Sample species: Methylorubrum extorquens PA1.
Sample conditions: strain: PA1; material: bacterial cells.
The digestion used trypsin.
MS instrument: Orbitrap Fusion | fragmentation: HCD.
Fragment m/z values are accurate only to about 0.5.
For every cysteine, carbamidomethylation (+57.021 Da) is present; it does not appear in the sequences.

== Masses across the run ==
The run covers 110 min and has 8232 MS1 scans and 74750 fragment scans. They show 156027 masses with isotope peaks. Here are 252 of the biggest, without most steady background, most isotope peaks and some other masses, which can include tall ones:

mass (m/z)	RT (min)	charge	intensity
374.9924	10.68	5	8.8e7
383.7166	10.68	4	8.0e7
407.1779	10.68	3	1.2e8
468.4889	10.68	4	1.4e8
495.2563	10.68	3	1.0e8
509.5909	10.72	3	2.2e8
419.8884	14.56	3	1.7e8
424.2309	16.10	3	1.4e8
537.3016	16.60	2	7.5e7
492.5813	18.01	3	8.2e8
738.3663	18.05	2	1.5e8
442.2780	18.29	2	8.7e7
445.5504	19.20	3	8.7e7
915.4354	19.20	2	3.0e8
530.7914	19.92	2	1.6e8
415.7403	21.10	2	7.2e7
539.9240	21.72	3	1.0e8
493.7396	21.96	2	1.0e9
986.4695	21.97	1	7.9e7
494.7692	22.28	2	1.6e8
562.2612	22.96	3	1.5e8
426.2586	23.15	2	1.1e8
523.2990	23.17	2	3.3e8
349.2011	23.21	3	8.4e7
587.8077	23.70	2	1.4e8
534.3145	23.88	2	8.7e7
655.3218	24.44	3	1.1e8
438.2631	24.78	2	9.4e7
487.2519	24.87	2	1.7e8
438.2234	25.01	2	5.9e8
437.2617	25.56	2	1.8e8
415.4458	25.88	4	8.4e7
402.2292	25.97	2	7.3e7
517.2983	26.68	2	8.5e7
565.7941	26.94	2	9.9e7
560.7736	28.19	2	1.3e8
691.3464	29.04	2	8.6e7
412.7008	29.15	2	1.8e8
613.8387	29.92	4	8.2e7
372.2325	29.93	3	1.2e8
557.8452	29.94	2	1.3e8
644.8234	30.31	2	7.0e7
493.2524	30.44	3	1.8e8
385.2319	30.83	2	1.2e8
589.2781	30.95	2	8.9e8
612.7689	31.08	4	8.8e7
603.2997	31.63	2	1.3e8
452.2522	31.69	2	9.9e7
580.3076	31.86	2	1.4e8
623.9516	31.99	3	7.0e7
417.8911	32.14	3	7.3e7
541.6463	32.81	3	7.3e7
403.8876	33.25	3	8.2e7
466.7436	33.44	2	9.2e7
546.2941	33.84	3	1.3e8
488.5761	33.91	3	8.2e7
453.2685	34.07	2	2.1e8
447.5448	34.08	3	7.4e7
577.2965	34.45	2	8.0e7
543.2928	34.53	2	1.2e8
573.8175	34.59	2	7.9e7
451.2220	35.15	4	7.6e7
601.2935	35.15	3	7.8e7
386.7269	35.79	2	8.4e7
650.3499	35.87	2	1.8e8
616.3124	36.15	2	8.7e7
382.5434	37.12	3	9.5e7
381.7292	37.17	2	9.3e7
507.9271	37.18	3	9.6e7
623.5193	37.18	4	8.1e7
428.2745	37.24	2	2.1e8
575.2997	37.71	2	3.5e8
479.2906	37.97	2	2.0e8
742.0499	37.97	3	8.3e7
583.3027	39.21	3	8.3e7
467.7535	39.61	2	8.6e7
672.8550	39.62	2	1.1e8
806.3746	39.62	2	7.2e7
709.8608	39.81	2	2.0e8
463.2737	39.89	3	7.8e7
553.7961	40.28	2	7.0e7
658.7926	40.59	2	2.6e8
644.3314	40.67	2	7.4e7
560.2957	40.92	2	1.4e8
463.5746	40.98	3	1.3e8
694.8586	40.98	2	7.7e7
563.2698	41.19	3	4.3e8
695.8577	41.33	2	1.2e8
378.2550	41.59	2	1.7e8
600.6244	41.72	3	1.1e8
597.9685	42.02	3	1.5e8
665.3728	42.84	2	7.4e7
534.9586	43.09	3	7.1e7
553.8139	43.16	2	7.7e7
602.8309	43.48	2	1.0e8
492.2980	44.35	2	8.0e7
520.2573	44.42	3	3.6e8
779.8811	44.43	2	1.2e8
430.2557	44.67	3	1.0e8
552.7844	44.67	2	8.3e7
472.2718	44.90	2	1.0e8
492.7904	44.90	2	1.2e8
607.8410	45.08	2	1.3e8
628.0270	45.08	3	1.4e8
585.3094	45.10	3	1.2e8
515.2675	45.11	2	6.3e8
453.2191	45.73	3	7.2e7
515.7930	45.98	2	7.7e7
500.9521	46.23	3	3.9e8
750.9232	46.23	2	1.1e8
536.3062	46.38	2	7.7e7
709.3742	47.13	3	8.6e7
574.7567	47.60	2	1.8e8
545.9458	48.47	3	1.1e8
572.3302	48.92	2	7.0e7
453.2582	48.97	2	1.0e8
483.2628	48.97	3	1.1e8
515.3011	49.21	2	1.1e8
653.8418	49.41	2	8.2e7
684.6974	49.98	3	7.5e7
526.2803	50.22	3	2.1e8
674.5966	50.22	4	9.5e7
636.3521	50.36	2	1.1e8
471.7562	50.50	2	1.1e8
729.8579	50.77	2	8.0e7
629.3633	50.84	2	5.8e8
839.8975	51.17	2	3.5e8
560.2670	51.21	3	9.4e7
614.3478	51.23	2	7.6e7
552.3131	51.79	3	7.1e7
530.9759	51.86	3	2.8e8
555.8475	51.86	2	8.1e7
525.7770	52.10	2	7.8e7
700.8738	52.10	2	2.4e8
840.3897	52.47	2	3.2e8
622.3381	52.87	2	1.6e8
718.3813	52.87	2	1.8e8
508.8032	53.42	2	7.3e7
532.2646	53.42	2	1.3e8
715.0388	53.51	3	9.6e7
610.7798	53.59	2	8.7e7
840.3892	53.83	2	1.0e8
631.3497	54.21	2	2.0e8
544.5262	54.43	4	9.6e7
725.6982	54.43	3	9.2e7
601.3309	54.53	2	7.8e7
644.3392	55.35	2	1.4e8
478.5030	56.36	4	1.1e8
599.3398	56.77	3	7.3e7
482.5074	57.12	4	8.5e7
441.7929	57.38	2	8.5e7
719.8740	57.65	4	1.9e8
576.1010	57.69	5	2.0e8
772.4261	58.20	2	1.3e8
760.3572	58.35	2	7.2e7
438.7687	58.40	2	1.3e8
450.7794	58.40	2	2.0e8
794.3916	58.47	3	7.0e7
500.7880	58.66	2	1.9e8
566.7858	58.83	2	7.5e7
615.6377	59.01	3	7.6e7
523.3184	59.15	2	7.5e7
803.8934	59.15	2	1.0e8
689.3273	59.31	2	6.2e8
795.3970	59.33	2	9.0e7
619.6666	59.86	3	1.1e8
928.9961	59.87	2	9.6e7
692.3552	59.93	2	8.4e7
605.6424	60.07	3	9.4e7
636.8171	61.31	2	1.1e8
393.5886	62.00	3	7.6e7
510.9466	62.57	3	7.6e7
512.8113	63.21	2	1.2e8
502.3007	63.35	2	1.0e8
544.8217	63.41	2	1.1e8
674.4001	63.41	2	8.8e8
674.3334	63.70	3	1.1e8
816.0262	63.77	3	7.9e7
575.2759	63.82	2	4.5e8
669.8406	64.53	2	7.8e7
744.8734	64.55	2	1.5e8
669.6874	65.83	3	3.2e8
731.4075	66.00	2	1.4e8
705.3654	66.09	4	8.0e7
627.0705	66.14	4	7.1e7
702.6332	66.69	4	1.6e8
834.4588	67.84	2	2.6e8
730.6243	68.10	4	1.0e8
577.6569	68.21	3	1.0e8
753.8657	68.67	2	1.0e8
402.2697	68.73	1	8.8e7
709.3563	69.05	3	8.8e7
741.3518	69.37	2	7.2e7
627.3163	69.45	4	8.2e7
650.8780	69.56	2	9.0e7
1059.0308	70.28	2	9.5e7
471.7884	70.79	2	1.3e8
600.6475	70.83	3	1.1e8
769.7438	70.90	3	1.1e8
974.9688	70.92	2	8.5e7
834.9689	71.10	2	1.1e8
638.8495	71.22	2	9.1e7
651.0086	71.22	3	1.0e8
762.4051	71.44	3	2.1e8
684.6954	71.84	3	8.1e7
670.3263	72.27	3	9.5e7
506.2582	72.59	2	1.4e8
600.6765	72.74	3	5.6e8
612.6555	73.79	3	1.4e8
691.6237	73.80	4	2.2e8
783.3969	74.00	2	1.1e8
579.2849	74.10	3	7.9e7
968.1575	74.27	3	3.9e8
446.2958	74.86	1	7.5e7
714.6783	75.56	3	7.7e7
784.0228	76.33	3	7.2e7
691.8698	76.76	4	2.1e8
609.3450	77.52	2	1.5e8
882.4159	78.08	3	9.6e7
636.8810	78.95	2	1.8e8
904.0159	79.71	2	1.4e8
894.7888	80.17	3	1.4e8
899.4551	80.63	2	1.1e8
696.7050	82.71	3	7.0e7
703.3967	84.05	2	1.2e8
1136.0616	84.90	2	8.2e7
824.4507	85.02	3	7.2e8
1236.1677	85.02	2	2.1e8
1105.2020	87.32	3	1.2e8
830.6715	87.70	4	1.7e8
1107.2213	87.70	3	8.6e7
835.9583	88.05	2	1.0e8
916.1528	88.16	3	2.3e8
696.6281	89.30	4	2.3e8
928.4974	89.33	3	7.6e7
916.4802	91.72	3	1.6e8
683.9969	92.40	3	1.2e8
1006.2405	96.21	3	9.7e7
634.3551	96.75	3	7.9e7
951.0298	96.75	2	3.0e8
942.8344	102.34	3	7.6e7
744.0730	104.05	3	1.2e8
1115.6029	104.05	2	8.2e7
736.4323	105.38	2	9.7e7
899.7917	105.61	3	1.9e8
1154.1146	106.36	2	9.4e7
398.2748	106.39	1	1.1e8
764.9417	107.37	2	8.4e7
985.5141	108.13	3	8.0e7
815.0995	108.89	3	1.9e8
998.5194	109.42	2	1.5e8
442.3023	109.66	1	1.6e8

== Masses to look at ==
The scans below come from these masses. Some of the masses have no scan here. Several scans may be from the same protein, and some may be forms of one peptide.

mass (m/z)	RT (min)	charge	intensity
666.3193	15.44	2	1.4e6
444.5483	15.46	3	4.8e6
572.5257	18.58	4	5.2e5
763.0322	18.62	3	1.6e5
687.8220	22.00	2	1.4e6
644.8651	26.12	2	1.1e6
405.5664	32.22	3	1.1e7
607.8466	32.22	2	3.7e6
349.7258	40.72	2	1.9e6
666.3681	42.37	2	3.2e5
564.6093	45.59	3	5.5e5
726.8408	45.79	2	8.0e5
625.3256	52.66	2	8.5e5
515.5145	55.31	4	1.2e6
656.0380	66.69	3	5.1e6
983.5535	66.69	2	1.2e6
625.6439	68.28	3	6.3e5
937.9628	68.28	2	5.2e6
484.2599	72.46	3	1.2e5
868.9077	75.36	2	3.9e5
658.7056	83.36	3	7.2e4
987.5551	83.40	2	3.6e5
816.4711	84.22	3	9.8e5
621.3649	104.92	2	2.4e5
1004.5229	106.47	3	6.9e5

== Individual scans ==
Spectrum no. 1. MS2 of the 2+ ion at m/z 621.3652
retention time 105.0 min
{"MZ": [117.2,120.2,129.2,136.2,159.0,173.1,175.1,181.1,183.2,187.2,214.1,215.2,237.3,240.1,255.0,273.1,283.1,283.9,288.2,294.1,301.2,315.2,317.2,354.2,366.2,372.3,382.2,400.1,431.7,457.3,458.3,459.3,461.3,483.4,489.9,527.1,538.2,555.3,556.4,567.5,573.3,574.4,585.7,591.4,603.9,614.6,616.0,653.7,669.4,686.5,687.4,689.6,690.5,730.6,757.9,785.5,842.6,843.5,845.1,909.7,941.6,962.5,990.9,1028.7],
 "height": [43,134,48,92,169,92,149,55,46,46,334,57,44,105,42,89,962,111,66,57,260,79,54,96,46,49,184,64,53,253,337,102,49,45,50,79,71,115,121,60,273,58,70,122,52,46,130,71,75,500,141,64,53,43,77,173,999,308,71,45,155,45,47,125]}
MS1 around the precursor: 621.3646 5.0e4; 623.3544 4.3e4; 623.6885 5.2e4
Rank 1: [Carbamyl]-GLSVGVIDGLIR
Assignment confidence: 85%
Runners-up: none of these (confidence 15%)
Protein: Phosphoserine phosphatase (serB, A0AAX3W9Z8, Methylorubrum extorquens)
Ion assignments:
- 175.1: y1
- 214.1: b2
- 273.1: a3
- 283.1: b3-H2O
- 288.2: y2
- 301.2: b3
- 372.3: a4
- 382.2: b4-H2O
- 400.1: b4
- 457.3: b5
- 458.3: y4
- 459.3: y4 M+1
- 538.2: b6-H2O
- 555.3: y5-H2O
- 556.4: b6
- 573.3: y5
- 574.4: y5 M+1
- 686.5: y6
- 687.4: y6 M+1
- 785.5: y7
- 842.6: y8
- 843.5: y8 M+1
- 941.6: y9
- 1028.7: y10

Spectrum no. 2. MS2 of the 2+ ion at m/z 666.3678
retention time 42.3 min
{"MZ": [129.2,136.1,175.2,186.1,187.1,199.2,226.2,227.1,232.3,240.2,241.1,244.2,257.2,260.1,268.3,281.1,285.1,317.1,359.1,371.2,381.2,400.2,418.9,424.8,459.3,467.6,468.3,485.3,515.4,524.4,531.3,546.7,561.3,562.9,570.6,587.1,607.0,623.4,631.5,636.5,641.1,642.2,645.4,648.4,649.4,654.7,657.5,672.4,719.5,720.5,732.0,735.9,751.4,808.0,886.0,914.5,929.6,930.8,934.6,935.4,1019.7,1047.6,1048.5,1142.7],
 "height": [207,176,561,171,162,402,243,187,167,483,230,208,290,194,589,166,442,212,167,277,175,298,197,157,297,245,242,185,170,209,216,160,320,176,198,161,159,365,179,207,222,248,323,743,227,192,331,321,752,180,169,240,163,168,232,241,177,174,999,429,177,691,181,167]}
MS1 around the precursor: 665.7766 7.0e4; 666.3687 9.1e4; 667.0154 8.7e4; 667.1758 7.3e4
Rank 1: K[Carbamyl]LLSQASGLSER
Assignment confidence: 50%
Runners-up: [Carbamyl]-KLLSQASGLSER (confidence 20%); none of these (confidence 30%)
Positional isomers that this scan does not fully resolve.
Protein: Shikimate kinase (aroK, A0A2N9ASR7, Methylorubrum extorquens), if the peptide is right
Ion assignments for the first candidate:
- 175.2: y1
- 257.2: a2
- 268.3: b2-NH3
- 285.1: b2
- 381.2: b3-NH3
- 468.3: b4-NH3
- 485.3: b4
- 524.4: y10^2
- 561.3: y5
- 648.4: y6
- 649.4: y6 M+1
- 657.5: precursor-H2O^2
- 719.5: y7
- 720.5: y7 M+1
- 934.6: y9
- 935.4: y9 M+1
- 1047.6: y10
- 1048.5: y10 M+1
- 1142.7: y11-H2O

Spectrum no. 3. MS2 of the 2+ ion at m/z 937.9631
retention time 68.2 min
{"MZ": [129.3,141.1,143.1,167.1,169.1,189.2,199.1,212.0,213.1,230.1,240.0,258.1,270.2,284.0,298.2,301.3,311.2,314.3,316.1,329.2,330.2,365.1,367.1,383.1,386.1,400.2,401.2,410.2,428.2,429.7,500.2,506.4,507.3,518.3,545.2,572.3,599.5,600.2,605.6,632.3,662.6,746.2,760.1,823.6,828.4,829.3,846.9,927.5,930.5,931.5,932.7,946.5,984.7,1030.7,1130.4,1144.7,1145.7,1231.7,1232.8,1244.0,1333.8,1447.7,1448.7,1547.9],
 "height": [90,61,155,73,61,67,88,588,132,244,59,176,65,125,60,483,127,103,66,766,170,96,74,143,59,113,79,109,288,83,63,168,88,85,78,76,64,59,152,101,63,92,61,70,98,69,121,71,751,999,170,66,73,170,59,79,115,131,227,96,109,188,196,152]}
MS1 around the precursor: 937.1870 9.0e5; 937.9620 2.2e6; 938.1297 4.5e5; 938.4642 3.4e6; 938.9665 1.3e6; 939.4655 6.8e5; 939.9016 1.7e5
Rank 1: ASAVVDTSDVPVEVMAER
Assignment confidence: 90%
Protein: Shikimate kinase (aroK, A0A2N9ASR7, Methylorubrum extorquens)
Ion assignments:
- 141.1: b2-H2O
- 212.0: b3-H2O
- 230.1: b3
- 301.3: a4
- 311.2: b4-H2O
- 329.2: b4
- 400.2: a5
- 410.2: b5-H2O
- 428.2: b5
- 506.4: y4
- 605.6: y5
- 823.6: y15^2
- 828.4: b9-H2O
- 927.5: b10-H2O
- 930.5: y8
- 1144.7: y10
- 1231.7: y11
- 1447.7: y13
- 1448.7: y13 M+1

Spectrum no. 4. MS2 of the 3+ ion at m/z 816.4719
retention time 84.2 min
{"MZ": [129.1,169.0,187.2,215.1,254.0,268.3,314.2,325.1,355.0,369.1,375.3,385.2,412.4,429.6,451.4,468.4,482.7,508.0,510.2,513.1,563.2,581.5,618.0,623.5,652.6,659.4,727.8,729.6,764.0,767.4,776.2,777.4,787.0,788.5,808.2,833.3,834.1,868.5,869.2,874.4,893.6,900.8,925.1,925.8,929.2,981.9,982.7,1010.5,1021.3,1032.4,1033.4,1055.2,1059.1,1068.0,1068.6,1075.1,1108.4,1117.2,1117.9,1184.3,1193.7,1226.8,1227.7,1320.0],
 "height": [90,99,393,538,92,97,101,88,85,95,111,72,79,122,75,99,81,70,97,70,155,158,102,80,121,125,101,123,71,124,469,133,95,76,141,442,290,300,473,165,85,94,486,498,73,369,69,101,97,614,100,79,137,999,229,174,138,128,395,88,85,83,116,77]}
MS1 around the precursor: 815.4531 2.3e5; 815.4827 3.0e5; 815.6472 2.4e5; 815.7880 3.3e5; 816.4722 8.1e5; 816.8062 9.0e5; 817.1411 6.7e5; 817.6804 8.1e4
Rank 1: TLVATLIANPARPAITDAVLAEAR
Assignment confidence: 99%
Protein: Phosphoserine phosphatase (serB, A0AAX3W9Z8, Methylorubrum extorquens)
Ion assignments:
- 187.2: a2
- 215.1: b2
- 314.2: b3
- 375.3: y3
- 385.2: b4
- 581.5: b6-H2O
- 727.8: y14^2
- 729.6: y7
- 776.2: y15^2
- 833.3: y16^2
- 868.5: y17^2
- 925.1: y18^2
- 981.9: y19^2
- 1032.4: y20^2
- 1068.0: y21^2
- 1117.2: y22^2
- 1226.8: y12

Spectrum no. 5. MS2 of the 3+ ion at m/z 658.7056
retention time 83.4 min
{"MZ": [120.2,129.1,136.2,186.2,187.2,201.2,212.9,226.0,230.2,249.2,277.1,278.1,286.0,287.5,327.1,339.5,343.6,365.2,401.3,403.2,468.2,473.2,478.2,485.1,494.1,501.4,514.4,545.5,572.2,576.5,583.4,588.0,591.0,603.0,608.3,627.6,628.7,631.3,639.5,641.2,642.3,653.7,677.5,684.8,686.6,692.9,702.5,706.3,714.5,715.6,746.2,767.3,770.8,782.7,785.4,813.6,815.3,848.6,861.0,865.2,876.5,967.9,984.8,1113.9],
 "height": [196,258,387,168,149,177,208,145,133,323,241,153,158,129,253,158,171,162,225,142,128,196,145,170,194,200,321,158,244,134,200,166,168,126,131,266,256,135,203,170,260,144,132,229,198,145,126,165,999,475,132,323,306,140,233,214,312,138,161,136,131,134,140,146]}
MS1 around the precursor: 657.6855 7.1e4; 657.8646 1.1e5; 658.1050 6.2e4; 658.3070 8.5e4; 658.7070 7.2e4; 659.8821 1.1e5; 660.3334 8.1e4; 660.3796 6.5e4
Rank 1: YIAQLESGQGNVSIILLR
Assignment confidence: 99%
Protein: Shikimate kinase (aroK, A0A2N9ASR7, Methylorubrum extorquens)
Ion assignments:
- 136.2: immonium Y
- 201.2: y3^2
- 249.2: a2
- 277.1: b2
- 401.3: y3
- 514.4: y4
- 572.2: b5-NH3 or b11-H2O^2
- 627.6: y5
- 714.5: y6
- 715.6: y6 M+1
- 813.6: y7
- 984.8: y9

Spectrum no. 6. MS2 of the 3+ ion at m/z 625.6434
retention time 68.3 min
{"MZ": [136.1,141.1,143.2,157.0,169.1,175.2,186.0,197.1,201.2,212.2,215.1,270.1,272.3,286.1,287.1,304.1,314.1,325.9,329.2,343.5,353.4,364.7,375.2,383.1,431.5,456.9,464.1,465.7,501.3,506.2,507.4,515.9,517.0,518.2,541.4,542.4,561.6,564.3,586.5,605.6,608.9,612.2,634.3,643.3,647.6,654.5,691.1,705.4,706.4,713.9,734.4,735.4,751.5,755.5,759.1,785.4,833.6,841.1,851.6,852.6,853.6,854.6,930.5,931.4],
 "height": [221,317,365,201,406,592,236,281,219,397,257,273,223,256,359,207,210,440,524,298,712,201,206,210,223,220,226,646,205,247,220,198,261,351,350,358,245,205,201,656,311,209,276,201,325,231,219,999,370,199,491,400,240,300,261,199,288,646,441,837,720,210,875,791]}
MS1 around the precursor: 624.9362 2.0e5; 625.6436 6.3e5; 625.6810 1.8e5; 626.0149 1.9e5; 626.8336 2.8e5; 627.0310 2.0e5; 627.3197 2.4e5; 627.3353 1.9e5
The same neutral mass as scan 3, in a different charge state and at about the same time. Shared peaks include that scan's b4, y4 and y8.
Rank 1: ASAVVDTSDVPVEVMAER
Assignment confidence: 99%
Protein: Shikimate kinase (aroK, A0A2N9ASR7, Methylorubrum extorquens)
Ion assignments:
- 141.1: b2-H2O
- 175.2: y1
- 212.2: b3-H2O
- 304.1: y2
- 329.2: b4
- 375.2: y3
- 506.2: y4
- 734.4: y6
- 930.5: y8

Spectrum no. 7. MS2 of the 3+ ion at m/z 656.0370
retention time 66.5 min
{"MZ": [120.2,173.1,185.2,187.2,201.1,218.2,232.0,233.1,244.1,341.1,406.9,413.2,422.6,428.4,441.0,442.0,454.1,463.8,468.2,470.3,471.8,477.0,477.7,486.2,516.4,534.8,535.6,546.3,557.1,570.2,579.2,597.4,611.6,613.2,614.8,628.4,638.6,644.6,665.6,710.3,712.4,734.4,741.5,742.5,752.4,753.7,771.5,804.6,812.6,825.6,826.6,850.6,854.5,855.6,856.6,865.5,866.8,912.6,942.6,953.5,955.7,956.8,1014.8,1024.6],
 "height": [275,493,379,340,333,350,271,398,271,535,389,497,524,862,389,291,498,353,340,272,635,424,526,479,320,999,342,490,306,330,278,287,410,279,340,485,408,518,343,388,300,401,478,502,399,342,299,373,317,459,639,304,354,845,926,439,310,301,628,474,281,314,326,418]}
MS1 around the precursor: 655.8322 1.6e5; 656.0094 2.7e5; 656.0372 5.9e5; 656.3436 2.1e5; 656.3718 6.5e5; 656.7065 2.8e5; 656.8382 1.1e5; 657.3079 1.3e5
Rank 1: VIRDLLDQASPDQIALAK
Assignment confidence: 99%
Protein: Shikimate kinase (aroK, A0A2N9ASR7, Methylorubrum extorquens)
Ion assignments:
- 185.2: a2 or b3^2
- 218.2: y2
- 471.8: y9^2
- 597.4: b5
- 825.6: b7
- 855.6: y8
- 942.6: y9
- 953.5: b8
- 1024.6: b9

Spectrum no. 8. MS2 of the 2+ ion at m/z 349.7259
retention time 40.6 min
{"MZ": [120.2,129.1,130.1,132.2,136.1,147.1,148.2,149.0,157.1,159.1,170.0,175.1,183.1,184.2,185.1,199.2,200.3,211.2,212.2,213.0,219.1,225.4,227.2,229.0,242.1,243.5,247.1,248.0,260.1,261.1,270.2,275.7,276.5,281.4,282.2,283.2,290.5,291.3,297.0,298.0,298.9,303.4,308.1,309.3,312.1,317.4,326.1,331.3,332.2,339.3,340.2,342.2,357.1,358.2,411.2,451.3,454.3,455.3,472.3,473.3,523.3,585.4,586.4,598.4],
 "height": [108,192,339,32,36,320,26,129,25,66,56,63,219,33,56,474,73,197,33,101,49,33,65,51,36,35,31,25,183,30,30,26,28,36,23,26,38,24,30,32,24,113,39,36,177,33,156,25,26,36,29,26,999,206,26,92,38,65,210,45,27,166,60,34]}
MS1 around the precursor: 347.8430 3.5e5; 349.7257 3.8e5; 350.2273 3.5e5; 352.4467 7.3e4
Rank 1: no peptide assigned

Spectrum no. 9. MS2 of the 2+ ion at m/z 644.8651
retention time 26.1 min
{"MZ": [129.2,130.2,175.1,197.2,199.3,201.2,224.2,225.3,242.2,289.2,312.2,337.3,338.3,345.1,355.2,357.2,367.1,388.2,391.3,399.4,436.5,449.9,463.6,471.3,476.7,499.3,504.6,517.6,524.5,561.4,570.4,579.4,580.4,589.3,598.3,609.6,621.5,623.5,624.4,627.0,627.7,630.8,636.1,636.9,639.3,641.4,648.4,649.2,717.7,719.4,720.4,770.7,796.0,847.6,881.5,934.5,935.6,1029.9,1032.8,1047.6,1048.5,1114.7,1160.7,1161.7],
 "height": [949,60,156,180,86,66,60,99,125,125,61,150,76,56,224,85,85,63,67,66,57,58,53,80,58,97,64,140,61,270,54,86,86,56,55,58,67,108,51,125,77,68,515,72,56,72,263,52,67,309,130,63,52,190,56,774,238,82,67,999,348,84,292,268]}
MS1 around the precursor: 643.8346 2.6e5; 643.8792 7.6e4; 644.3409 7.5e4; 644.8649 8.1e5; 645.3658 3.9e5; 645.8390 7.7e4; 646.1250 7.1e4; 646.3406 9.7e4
Rank 1: KLLSQASGLSER
Assignment confidence: 99%
Protein: Shikimate kinase (aroK, A0A2N9ASR7, Methylorubrum extorquens)
Ion assignments:
- 175.1: y1
- 224.2: b2-H2O
- 225.3: b2-NH3
- 242.2: b2
- 337.3: b3-H2O
- 355.2: b3
- 391.3: y3
- 524.5: y10^2
- 561.4: y5
- 570.4: b5
- 623.5: b6-H2O
- 636.1: precursor-H2O^2
- 641.4: b6
- 648.4: y6
- 719.4: y7
- 720.4: y7 M+1
- 847.6: y8
- 881.5: b9-NH3
- 934.5: y9
- 935.6: y9 M+1
- 1047.6: y10
- 1048.5: y10 M+1
- 1114.7: b11
- 1160.7: y11
- 1161.7: y11 M+1

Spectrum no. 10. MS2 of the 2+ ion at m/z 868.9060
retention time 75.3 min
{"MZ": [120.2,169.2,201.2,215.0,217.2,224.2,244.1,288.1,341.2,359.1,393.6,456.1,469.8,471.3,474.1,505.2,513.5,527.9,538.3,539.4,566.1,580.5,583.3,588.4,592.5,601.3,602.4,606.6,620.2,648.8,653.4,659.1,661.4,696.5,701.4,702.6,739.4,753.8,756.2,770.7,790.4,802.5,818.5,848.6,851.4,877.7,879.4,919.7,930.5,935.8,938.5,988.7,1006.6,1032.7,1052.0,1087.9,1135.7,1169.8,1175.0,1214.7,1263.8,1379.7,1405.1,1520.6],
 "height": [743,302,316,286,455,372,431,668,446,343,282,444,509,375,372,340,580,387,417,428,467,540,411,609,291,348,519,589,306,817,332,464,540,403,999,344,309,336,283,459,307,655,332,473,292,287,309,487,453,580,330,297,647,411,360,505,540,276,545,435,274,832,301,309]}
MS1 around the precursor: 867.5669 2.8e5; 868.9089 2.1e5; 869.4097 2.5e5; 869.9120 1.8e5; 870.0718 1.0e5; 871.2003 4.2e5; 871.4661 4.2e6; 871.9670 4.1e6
Rank 1: TDAADQEASFLNELGR
Assignment confidence: 99%
Protein: Shikimate kinase (aroK, A0A2N9ASR7, Methylorubrum extorquens)
Ion assignments:
- 120.2: immonium F
- 217.2: b2
- 288.1: b3
- 341.2: b4-H2O
- 588.4: y5
- 602.4: b6
- 701.4: y6
- 702.6: y6 M+1
- 802.5: b8
- 818.5: y15^2
- 848.6: y7
- 935.8: y8
- 988.7: y9-H2O
- 1006.6: y9
- 1135.7: y10
- 1263.8: y11

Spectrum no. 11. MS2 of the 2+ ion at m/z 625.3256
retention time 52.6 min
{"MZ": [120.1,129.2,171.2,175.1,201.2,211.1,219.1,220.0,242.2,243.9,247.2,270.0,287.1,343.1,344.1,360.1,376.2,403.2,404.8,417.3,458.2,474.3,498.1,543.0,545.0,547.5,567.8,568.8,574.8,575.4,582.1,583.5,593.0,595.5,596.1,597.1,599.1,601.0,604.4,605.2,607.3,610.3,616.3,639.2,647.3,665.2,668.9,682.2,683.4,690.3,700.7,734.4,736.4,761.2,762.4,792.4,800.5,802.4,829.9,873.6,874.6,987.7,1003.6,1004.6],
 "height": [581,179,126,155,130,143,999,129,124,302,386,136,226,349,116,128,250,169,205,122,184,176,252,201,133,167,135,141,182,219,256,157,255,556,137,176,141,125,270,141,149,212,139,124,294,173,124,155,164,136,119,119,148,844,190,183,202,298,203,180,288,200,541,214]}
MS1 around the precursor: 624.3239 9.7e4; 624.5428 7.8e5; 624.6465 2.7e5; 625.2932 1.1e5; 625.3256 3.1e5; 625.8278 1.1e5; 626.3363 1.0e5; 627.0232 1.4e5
Rank 1: FVELNTEIER
Assignment confidence: 90%
Protein: Shikimate kinase (aroK, A0A2N9ASR7, Methylorubrum extorquens)
Ion assignments:
- 175.1: y1
- 219.1: a2
- 247.2: b2
- 376.2: b3
- 417.3: y3
- 616.3: precursor-H2O^2
- 647.3: y5
- 761.2: y6
- 762.4: y6 M+1
- 874.6: y7
- 1003.6: y8
- 1004.6: y8 M+1

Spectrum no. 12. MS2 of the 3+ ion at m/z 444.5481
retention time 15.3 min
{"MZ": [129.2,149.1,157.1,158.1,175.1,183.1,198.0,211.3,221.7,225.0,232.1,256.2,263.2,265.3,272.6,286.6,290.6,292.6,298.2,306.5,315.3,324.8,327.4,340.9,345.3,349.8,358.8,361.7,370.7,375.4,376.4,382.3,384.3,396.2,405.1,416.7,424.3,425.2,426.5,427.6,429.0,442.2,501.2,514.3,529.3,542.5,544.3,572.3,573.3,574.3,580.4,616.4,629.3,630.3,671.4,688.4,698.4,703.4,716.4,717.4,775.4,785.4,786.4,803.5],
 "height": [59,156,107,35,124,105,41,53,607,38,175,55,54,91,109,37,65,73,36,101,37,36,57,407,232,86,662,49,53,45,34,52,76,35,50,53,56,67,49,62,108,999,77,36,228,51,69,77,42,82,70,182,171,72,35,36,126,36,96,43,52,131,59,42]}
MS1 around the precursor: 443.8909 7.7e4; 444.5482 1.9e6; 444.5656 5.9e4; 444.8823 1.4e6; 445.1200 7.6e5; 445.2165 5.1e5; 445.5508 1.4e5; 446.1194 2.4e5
Rank 1: DDRNAGSSSPIGR
Assignment confidence: 99%
Protein: TFIIS helical bundle-like domain containing protein (BK022_05250, A0A1S1P393, Methylorubrum extorquens)
Ion assignments:
- 157.1: y1-H2O
- 175.1: y1
- 221.7: y4^2
- 232.1: y2
- 265.3: y5^2
- 315.3: b6^2
- 345.3: y3
- 349.8: b7-H2O^2
- 358.8: b7^2
- 424.3: y4-H2O
- 425.2: y4-NH3
- 442.2: y4
- 501.2: b4
- 529.3: y5
- 572.3: b5
- 616.4: y6
- 629.3: b6
- 630.3: b6 M+1
- 698.4: b7-H2O
- 703.4: y7
- 716.4: b7
- 717.4: b7 M+1
- 785.4: b8-H2O
- 786.4: b8-H2O M+1
- 803.5: b8

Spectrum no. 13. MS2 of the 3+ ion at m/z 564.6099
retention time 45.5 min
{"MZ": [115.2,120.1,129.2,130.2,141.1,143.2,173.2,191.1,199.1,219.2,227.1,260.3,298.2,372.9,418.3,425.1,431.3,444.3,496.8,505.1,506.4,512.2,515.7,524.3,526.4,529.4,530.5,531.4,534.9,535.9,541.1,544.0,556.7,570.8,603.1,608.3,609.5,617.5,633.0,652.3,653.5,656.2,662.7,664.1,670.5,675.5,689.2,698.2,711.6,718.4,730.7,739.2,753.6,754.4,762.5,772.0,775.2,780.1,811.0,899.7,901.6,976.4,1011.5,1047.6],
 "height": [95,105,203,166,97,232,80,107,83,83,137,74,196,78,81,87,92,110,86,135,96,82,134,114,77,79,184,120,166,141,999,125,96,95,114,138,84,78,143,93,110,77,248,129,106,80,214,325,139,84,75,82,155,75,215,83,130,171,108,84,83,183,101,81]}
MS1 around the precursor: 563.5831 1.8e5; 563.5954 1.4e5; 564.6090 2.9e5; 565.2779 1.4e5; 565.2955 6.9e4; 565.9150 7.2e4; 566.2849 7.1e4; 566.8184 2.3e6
Rank 1: APEAFEADLDKAEASK
Assignment confidence: 99%
Protein: DUF3072 domain-containing protein (BK022_06860, A0A1S1PBB4, Methylorubrum extorquens)
Ion assignments:
- 120.1: immonium F
- 141.1: a2
- 298.2: b3
- 431.3: y8^2
- 505.1: y5
- 524.3: y10^2
- 530.5: b10^2
- 541.1: y15^3
- 662.7: y12^2
- 698.2: y13^2 or b7-H2O
- 762.5: y14^2
- 811.0: y15^2
- 976.4: y9
- 1047.6: y10

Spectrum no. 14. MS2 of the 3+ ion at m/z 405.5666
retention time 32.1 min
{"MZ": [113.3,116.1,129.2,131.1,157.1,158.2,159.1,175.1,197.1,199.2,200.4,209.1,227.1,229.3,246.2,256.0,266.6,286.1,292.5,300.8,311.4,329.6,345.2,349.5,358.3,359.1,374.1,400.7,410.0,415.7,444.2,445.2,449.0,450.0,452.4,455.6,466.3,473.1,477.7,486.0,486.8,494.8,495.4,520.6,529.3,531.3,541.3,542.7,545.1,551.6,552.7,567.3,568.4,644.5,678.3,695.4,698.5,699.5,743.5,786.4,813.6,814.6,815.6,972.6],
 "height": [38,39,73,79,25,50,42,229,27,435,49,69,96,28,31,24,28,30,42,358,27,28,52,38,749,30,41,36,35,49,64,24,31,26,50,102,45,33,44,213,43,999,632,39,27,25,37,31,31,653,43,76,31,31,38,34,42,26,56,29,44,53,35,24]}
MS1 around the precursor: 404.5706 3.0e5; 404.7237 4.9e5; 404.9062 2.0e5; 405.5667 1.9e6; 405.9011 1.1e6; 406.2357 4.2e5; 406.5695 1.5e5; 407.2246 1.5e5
Rank 1: LLGTDDRVVAR
Assignment confidence: 99%
Protein: TFIIS helical bundle-like domain containing protein (BK022_05250, A0A1S1P393, Methylorubrum extorquens)
Ion assignments:
- 175.1: y1
- 199.2: a2
- 209.1: b2-H2O
- 227.1: b2
- 246.2: y2
- 300.8: y5^2
- 345.2: y3
- 358.3: y6^2
- 415.7: y7^2
- 444.2: y4
- 445.2: y4 M+1
- 466.3: y8^2
- 494.8: y9^2
- 551.6: y10^2

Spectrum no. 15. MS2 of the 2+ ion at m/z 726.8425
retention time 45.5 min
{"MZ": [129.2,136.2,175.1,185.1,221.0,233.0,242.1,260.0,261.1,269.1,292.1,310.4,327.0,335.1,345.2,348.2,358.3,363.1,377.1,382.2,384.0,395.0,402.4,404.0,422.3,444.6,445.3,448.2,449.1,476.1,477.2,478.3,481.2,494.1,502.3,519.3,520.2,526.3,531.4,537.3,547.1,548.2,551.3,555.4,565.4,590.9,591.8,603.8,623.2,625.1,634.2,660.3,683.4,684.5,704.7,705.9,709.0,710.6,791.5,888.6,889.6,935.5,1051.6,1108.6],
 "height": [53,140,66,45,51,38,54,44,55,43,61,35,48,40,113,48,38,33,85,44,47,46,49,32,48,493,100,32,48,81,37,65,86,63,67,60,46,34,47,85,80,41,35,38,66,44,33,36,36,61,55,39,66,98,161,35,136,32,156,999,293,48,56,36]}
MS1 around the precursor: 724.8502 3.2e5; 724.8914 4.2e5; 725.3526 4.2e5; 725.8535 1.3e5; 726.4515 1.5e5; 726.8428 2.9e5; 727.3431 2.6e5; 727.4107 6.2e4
Rank 1: AASDGYPPYNIER
Assignment confidence: 99%
Protein: Heat-shock protein Hsp20 (BK022_09830, A0A1S1P559, Methylorubrum extorquens)
Ion assignments:
- 136.2: immonium Y
- 175.1: y1
- 345.2: b4
- 402.4: b5
- 444.6: y7^2
- 531.4: y4
- 537.3: a6
- 565.4: b6
- 791.5: y6
- 888.6: y7
- 889.6: y7 M+1
- 1051.6: y8
- 1108.6: y9

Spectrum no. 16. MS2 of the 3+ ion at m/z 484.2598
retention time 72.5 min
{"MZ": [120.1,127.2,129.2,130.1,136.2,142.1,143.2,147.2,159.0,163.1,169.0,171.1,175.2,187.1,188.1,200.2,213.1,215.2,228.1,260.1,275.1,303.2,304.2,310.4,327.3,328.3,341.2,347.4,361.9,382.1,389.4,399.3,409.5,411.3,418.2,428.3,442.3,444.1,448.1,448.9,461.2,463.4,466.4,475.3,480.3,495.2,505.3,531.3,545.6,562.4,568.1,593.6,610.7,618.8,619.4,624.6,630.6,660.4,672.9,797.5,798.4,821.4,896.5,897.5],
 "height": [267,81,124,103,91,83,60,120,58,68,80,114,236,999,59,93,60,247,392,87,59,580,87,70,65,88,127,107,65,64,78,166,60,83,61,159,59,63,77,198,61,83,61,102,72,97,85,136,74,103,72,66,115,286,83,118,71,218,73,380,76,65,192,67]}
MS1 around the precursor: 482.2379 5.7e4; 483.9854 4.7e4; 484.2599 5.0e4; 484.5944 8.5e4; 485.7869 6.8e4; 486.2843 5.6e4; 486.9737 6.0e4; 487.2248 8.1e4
Rank 1: DVLNIVHELDQR
Assignment confidence: 50%
Runners-up: DVLNLVHELDQR (confidence 50%)
The sequence fits with Ile and with Leu.
Protein: Putative resolvase (TK0001_4780, A0A2N9AVJ9, Methylorubrum extorquens)
Ion assignments for the first candidate:
- 175.2: y1
- 187.1: a2
- 215.2: b2
- 303.2: y2
- 399.3: y6^2
- 418.2: y3
- 442.3: b4
- 448.9: y7^2
- 505.3: y8^2
- 531.3: y4
- 562.4: y9^2
- 618.8: y10^2
- 660.4: y5
- 797.5: y6
- 798.4: y6 M+1
- 896.5: y7
- 897.5: y7 M+1

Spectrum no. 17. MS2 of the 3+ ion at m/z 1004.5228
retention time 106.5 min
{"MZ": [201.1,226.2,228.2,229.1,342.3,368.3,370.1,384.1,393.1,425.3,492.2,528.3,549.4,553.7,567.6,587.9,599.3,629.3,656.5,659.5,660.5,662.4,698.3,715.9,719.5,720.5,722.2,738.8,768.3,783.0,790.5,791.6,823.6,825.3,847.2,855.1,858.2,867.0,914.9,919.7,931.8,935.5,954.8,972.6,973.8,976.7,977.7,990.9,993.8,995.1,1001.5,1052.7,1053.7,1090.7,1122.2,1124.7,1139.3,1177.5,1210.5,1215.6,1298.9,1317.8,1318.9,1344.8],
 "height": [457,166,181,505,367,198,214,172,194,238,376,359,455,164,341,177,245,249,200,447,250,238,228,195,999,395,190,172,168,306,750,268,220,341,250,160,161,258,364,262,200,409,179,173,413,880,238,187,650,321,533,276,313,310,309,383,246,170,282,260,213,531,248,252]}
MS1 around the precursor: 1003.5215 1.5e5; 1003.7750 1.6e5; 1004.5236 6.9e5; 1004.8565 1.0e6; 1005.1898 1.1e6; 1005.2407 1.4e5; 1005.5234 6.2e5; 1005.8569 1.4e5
Rank 1: LGLSPAETIAVGDGANDLPMLGEAGLGVAFR
Assignment confidence: 90%
Protein: Phosphoserine phosphatase (serB, A0AAX3W9Z8, Methylorubrum extorquens)
Ion assignments:
- 492.2: y4
- 549.4: y5
- 659.5: y13^2
- 662.4: y6
- 715.9: y14^2
- 719.5: y7
- 720.5: y7 M+1
- 790.5: y8
- 919.7: y9
- 976.7: y10
- 977.7: y10 M+1
- 1052.7: b11
- 1122.2: y23^2
- 1317.8: y13
- 1318.9: y13 M+1

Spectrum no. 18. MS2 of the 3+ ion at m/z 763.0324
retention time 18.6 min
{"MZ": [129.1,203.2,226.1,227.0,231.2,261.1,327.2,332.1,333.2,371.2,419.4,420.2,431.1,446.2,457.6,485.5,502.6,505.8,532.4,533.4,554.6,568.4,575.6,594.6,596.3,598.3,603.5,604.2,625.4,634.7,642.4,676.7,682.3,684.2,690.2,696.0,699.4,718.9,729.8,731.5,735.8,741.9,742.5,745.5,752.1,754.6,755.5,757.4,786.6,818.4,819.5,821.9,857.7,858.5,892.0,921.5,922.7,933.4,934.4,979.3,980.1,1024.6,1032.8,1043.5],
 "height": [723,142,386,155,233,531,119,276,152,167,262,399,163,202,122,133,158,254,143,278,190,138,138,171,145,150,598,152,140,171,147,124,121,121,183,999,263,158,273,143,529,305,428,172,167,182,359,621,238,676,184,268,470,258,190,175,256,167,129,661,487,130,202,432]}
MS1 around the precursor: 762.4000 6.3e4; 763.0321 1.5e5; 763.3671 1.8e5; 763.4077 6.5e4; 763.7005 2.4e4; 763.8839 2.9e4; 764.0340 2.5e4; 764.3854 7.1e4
Rank 1: TTKDQAAAENPKVDPTDESNR
Assignment confidence: 99%
Protein: DUF3072 domain-containing protein (BK022_06860, A0A1S1PBB4, Methylorubrum extorquens)
Ion assignments:
- 203.2: b2
- 420.2: y11^3
- 446.2: b4
- 696.0: y19^3
- 735.8: b14^2
- 757.4: precursor-H2O^3
- 786.6: y14^2
- 818.4: y7
- 819.5: y7 M+1
- 821.9: y15^2
- 857.7: y16^2
- 892.0: b17^2
- 921.5: y17^2
- 933.4: y8
- 979.3: y18^2

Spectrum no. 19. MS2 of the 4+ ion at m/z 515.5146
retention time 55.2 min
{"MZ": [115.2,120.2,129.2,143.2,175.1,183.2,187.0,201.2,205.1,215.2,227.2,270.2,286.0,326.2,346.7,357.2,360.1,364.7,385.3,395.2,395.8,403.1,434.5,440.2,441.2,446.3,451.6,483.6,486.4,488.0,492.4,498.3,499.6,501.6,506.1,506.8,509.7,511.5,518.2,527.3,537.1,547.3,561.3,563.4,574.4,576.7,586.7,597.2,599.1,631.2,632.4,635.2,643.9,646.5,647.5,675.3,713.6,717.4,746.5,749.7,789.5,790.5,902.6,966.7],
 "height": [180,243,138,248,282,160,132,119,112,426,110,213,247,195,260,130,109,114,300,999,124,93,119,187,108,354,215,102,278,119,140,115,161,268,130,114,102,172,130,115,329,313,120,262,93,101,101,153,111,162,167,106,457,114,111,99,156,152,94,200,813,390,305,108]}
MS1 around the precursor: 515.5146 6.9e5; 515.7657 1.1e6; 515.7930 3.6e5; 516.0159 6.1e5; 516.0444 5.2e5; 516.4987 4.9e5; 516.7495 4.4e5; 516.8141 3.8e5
Rank 1: AAFGSEPIDVAVLPHDQHR
Assignment confidence: 99%
Protein: Phosphoserine phosphatase (serB, A0AAX3W9Z8, Methylorubrum extorquens)
Ion assignments:
- 115.2: a2
- 120.2: immonium F
- 143.2: b2
- 175.1: y1
- 395.2: y6^2
- 440.2: y3
- 537.1: y9^2
- 563.4: b6
- 586.7: y10^2
- 643.9: y11^2
- 789.5: y6
- 790.5: y6 M+1
- 902.6: y7

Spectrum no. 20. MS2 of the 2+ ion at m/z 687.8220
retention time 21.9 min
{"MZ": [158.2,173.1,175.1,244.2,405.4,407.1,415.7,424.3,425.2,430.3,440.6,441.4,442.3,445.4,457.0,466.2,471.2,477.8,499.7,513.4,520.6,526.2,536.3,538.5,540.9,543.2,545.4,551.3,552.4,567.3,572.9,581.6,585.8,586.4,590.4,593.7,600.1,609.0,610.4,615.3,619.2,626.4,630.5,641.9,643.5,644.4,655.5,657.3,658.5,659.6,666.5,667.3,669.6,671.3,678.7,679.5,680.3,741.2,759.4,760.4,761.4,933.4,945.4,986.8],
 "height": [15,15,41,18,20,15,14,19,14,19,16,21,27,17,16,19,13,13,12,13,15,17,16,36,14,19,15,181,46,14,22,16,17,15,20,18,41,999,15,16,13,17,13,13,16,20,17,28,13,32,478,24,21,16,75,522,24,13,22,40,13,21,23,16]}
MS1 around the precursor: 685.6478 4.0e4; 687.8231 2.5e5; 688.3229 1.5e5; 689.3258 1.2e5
Compared with scan 12, this peptide measures about 43.01 Da heavier. The peaks in common include scan 12's y1 and y4. Moved by the same mass: that scan's b7 to 759.4.
Rank 1: [Carbamyl]-DDRNAGSSSPIGR
Assignment confidence: 80%
Runners-up: none of these (confidence 20%)
Protein: TFIIS helical bundle-like domain containing protein (BK022_05250, A0A1S1P393, Methylorubrum extorquens), if the peptide is right
Ion assignments:
- 175.1: y1
- 442.3: y4
- 551.3: y11^2
- 609.0: y12^2
- 759.4: b7
- 760.4: y8
- 761.4: y8 M+1
- 933.4: b9
- 945.4: y10

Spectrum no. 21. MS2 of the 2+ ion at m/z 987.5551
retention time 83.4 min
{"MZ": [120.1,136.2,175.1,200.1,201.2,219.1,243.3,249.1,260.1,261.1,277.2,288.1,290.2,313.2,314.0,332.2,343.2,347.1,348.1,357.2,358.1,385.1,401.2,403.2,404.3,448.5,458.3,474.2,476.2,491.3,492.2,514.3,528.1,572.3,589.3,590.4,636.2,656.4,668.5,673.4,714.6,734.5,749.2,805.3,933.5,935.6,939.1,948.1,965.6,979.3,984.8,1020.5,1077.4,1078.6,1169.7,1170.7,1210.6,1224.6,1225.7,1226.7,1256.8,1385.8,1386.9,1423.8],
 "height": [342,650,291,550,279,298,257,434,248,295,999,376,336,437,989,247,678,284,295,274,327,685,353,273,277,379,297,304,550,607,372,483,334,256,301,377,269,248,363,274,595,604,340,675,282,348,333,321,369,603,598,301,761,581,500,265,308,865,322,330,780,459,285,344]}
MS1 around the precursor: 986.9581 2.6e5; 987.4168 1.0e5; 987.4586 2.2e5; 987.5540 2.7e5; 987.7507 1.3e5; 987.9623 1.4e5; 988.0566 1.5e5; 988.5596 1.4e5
Same neutral mass as scan 5, in a different charge state and at about the same time. Shared peaks include that scan's b2, y3, y4, y6 and y9.
Rank 1: YIAQLESGQGNVSIILLR
Assignment confidence: 99%
Protein: Shikimate kinase (aroK, A0A2N9ASR7, Methylorubrum extorquens)
Ion assignments:
- 175.1: y1
- 249.1: a2
- 260.1: b2-NH3
- 277.2: b2
- 288.1: y2
- 348.1: b3
- 401.2: y3
- 458.3: b4-H2O
- 476.2: b4
- 514.3: y4
- 572.3: b5-NH3
- 589.3: b5
- 714.6: y6
- 805.3: b7
- 984.8: y9
- 1169.7: y11
- 1170.7: y11 M+1
- 1256.8: y12
- 1385.8: y13
- 1386.9: y13 M+1

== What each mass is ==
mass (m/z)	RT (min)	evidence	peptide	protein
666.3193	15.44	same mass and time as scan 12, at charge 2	DDRNAGSSSPIGR	TFIIS helical bundle-like domain containing protein (A0A1S1P393)
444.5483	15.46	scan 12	DDRNAGSSSPIGR	TFIIS helical bundle-like domain containing protein (A0A1S1P393)
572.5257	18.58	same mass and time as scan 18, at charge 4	TTKDQAAAENPKVDPTDESNR	DUF3072 domain-containing protein (A0A1S1PBB4)
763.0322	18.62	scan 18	TTKDQAAAENPKVDPTDESNR	DUF3072 domain-containing protein (A0A1S1PBB4)
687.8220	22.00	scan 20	[Carbamyl]-DDRNAGSSSPIGR (uncertain)	TFIIS helical bundle-like domain containing protein (A0A1S1P393), if the peptide is right
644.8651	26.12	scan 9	KLLSQASGLSER	aroK
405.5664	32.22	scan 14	LLGTDDRVVAR	TFIIS helical bundle-like domain containing protein (A0A1S1P393)
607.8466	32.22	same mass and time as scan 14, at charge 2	LLGTDDRVVAR	TFIIS helical bundle-like domain containing protein (A0A1S1P393)
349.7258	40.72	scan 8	not assigned	-
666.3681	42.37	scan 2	K[Carbamyl]LLSQASGLSER (uncertain)	aroK, if the peptide is right
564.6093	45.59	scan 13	APEAFEADLDKAEASK	DUF3072 domain-containing protein (A0A1S1PBB4)
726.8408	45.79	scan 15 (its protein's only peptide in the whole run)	AASDGYPPYNIER	Heat-shock protein Hsp20 (A0A1S1P559) (rests on one peptide)
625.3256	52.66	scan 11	FVELNTEIER	aroK
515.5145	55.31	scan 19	AAFGSEPIDVAVLPHDQHR	serB
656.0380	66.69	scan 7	VIRDLLDQASPDQIALAK	aroK
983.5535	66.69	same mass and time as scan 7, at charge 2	VIRDLLDQASPDQIALAK	aroK
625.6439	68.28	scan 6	ASAVVDTSDVPVEVMAER	aroK
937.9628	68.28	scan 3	ASAVVDTSDVPVEVMAER	aroK
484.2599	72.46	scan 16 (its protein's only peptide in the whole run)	DVLNIVHELDQR (I or L uncertain)	Putative resolvase (A0A2N9AVJ9) (rests on one peptide)
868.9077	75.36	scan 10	TDAADQEASFLNELGR	aroK
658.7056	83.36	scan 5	YIAQLESGQGNVSIILLR	aroK
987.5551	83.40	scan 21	YIAQLESGQGNVSIILLR	aroK
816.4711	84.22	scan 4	TLVATLIANPARPAITDAVLAEAR	serB
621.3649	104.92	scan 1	[Carbamyl]-GLSVGVIDGLIR	serB
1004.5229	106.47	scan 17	LGLSPAETIAVGDGANDLPMLGEAGLGVAFR	serB

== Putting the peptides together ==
- Scans 1, 4, 17 and 19: 4 peptides of Phosphoserine phosphatase (serB, A0AAX3W9Z8, Methylorubrum extorquens). These scans cover residues 2-25, 63-81, 140-151 and 234-264 of its 298 residues.
- Scans 3, 5, 6, 7, 9, 10, 11 and 21: 6 peptides of Shikimate kinase (aroK, A0A2N9ASR7, Methylorubrum extorquens). These scans cover residues 18-33, 47-76, 101-118, 161-170 and 277-294 of its 315 residues. Scan 2 may belong here too.
- Scans 12 and 14: 2 peptides of TFIIS helical bundle-like domain containing protein (BK022_05250, A0A1S1P393, Methylorubrum extorquens). These scans cover residues 11-34 of its 42 residues. Scan 20 may belong here too.
- Scans 13 and 18: 2 peptides of DUF3072 domain-containing protein (BK022_06860, A0A1S1PBB4, Methylorubrum extorquens). These scans cover residues 9-29 and 60-75 of its 87 residues.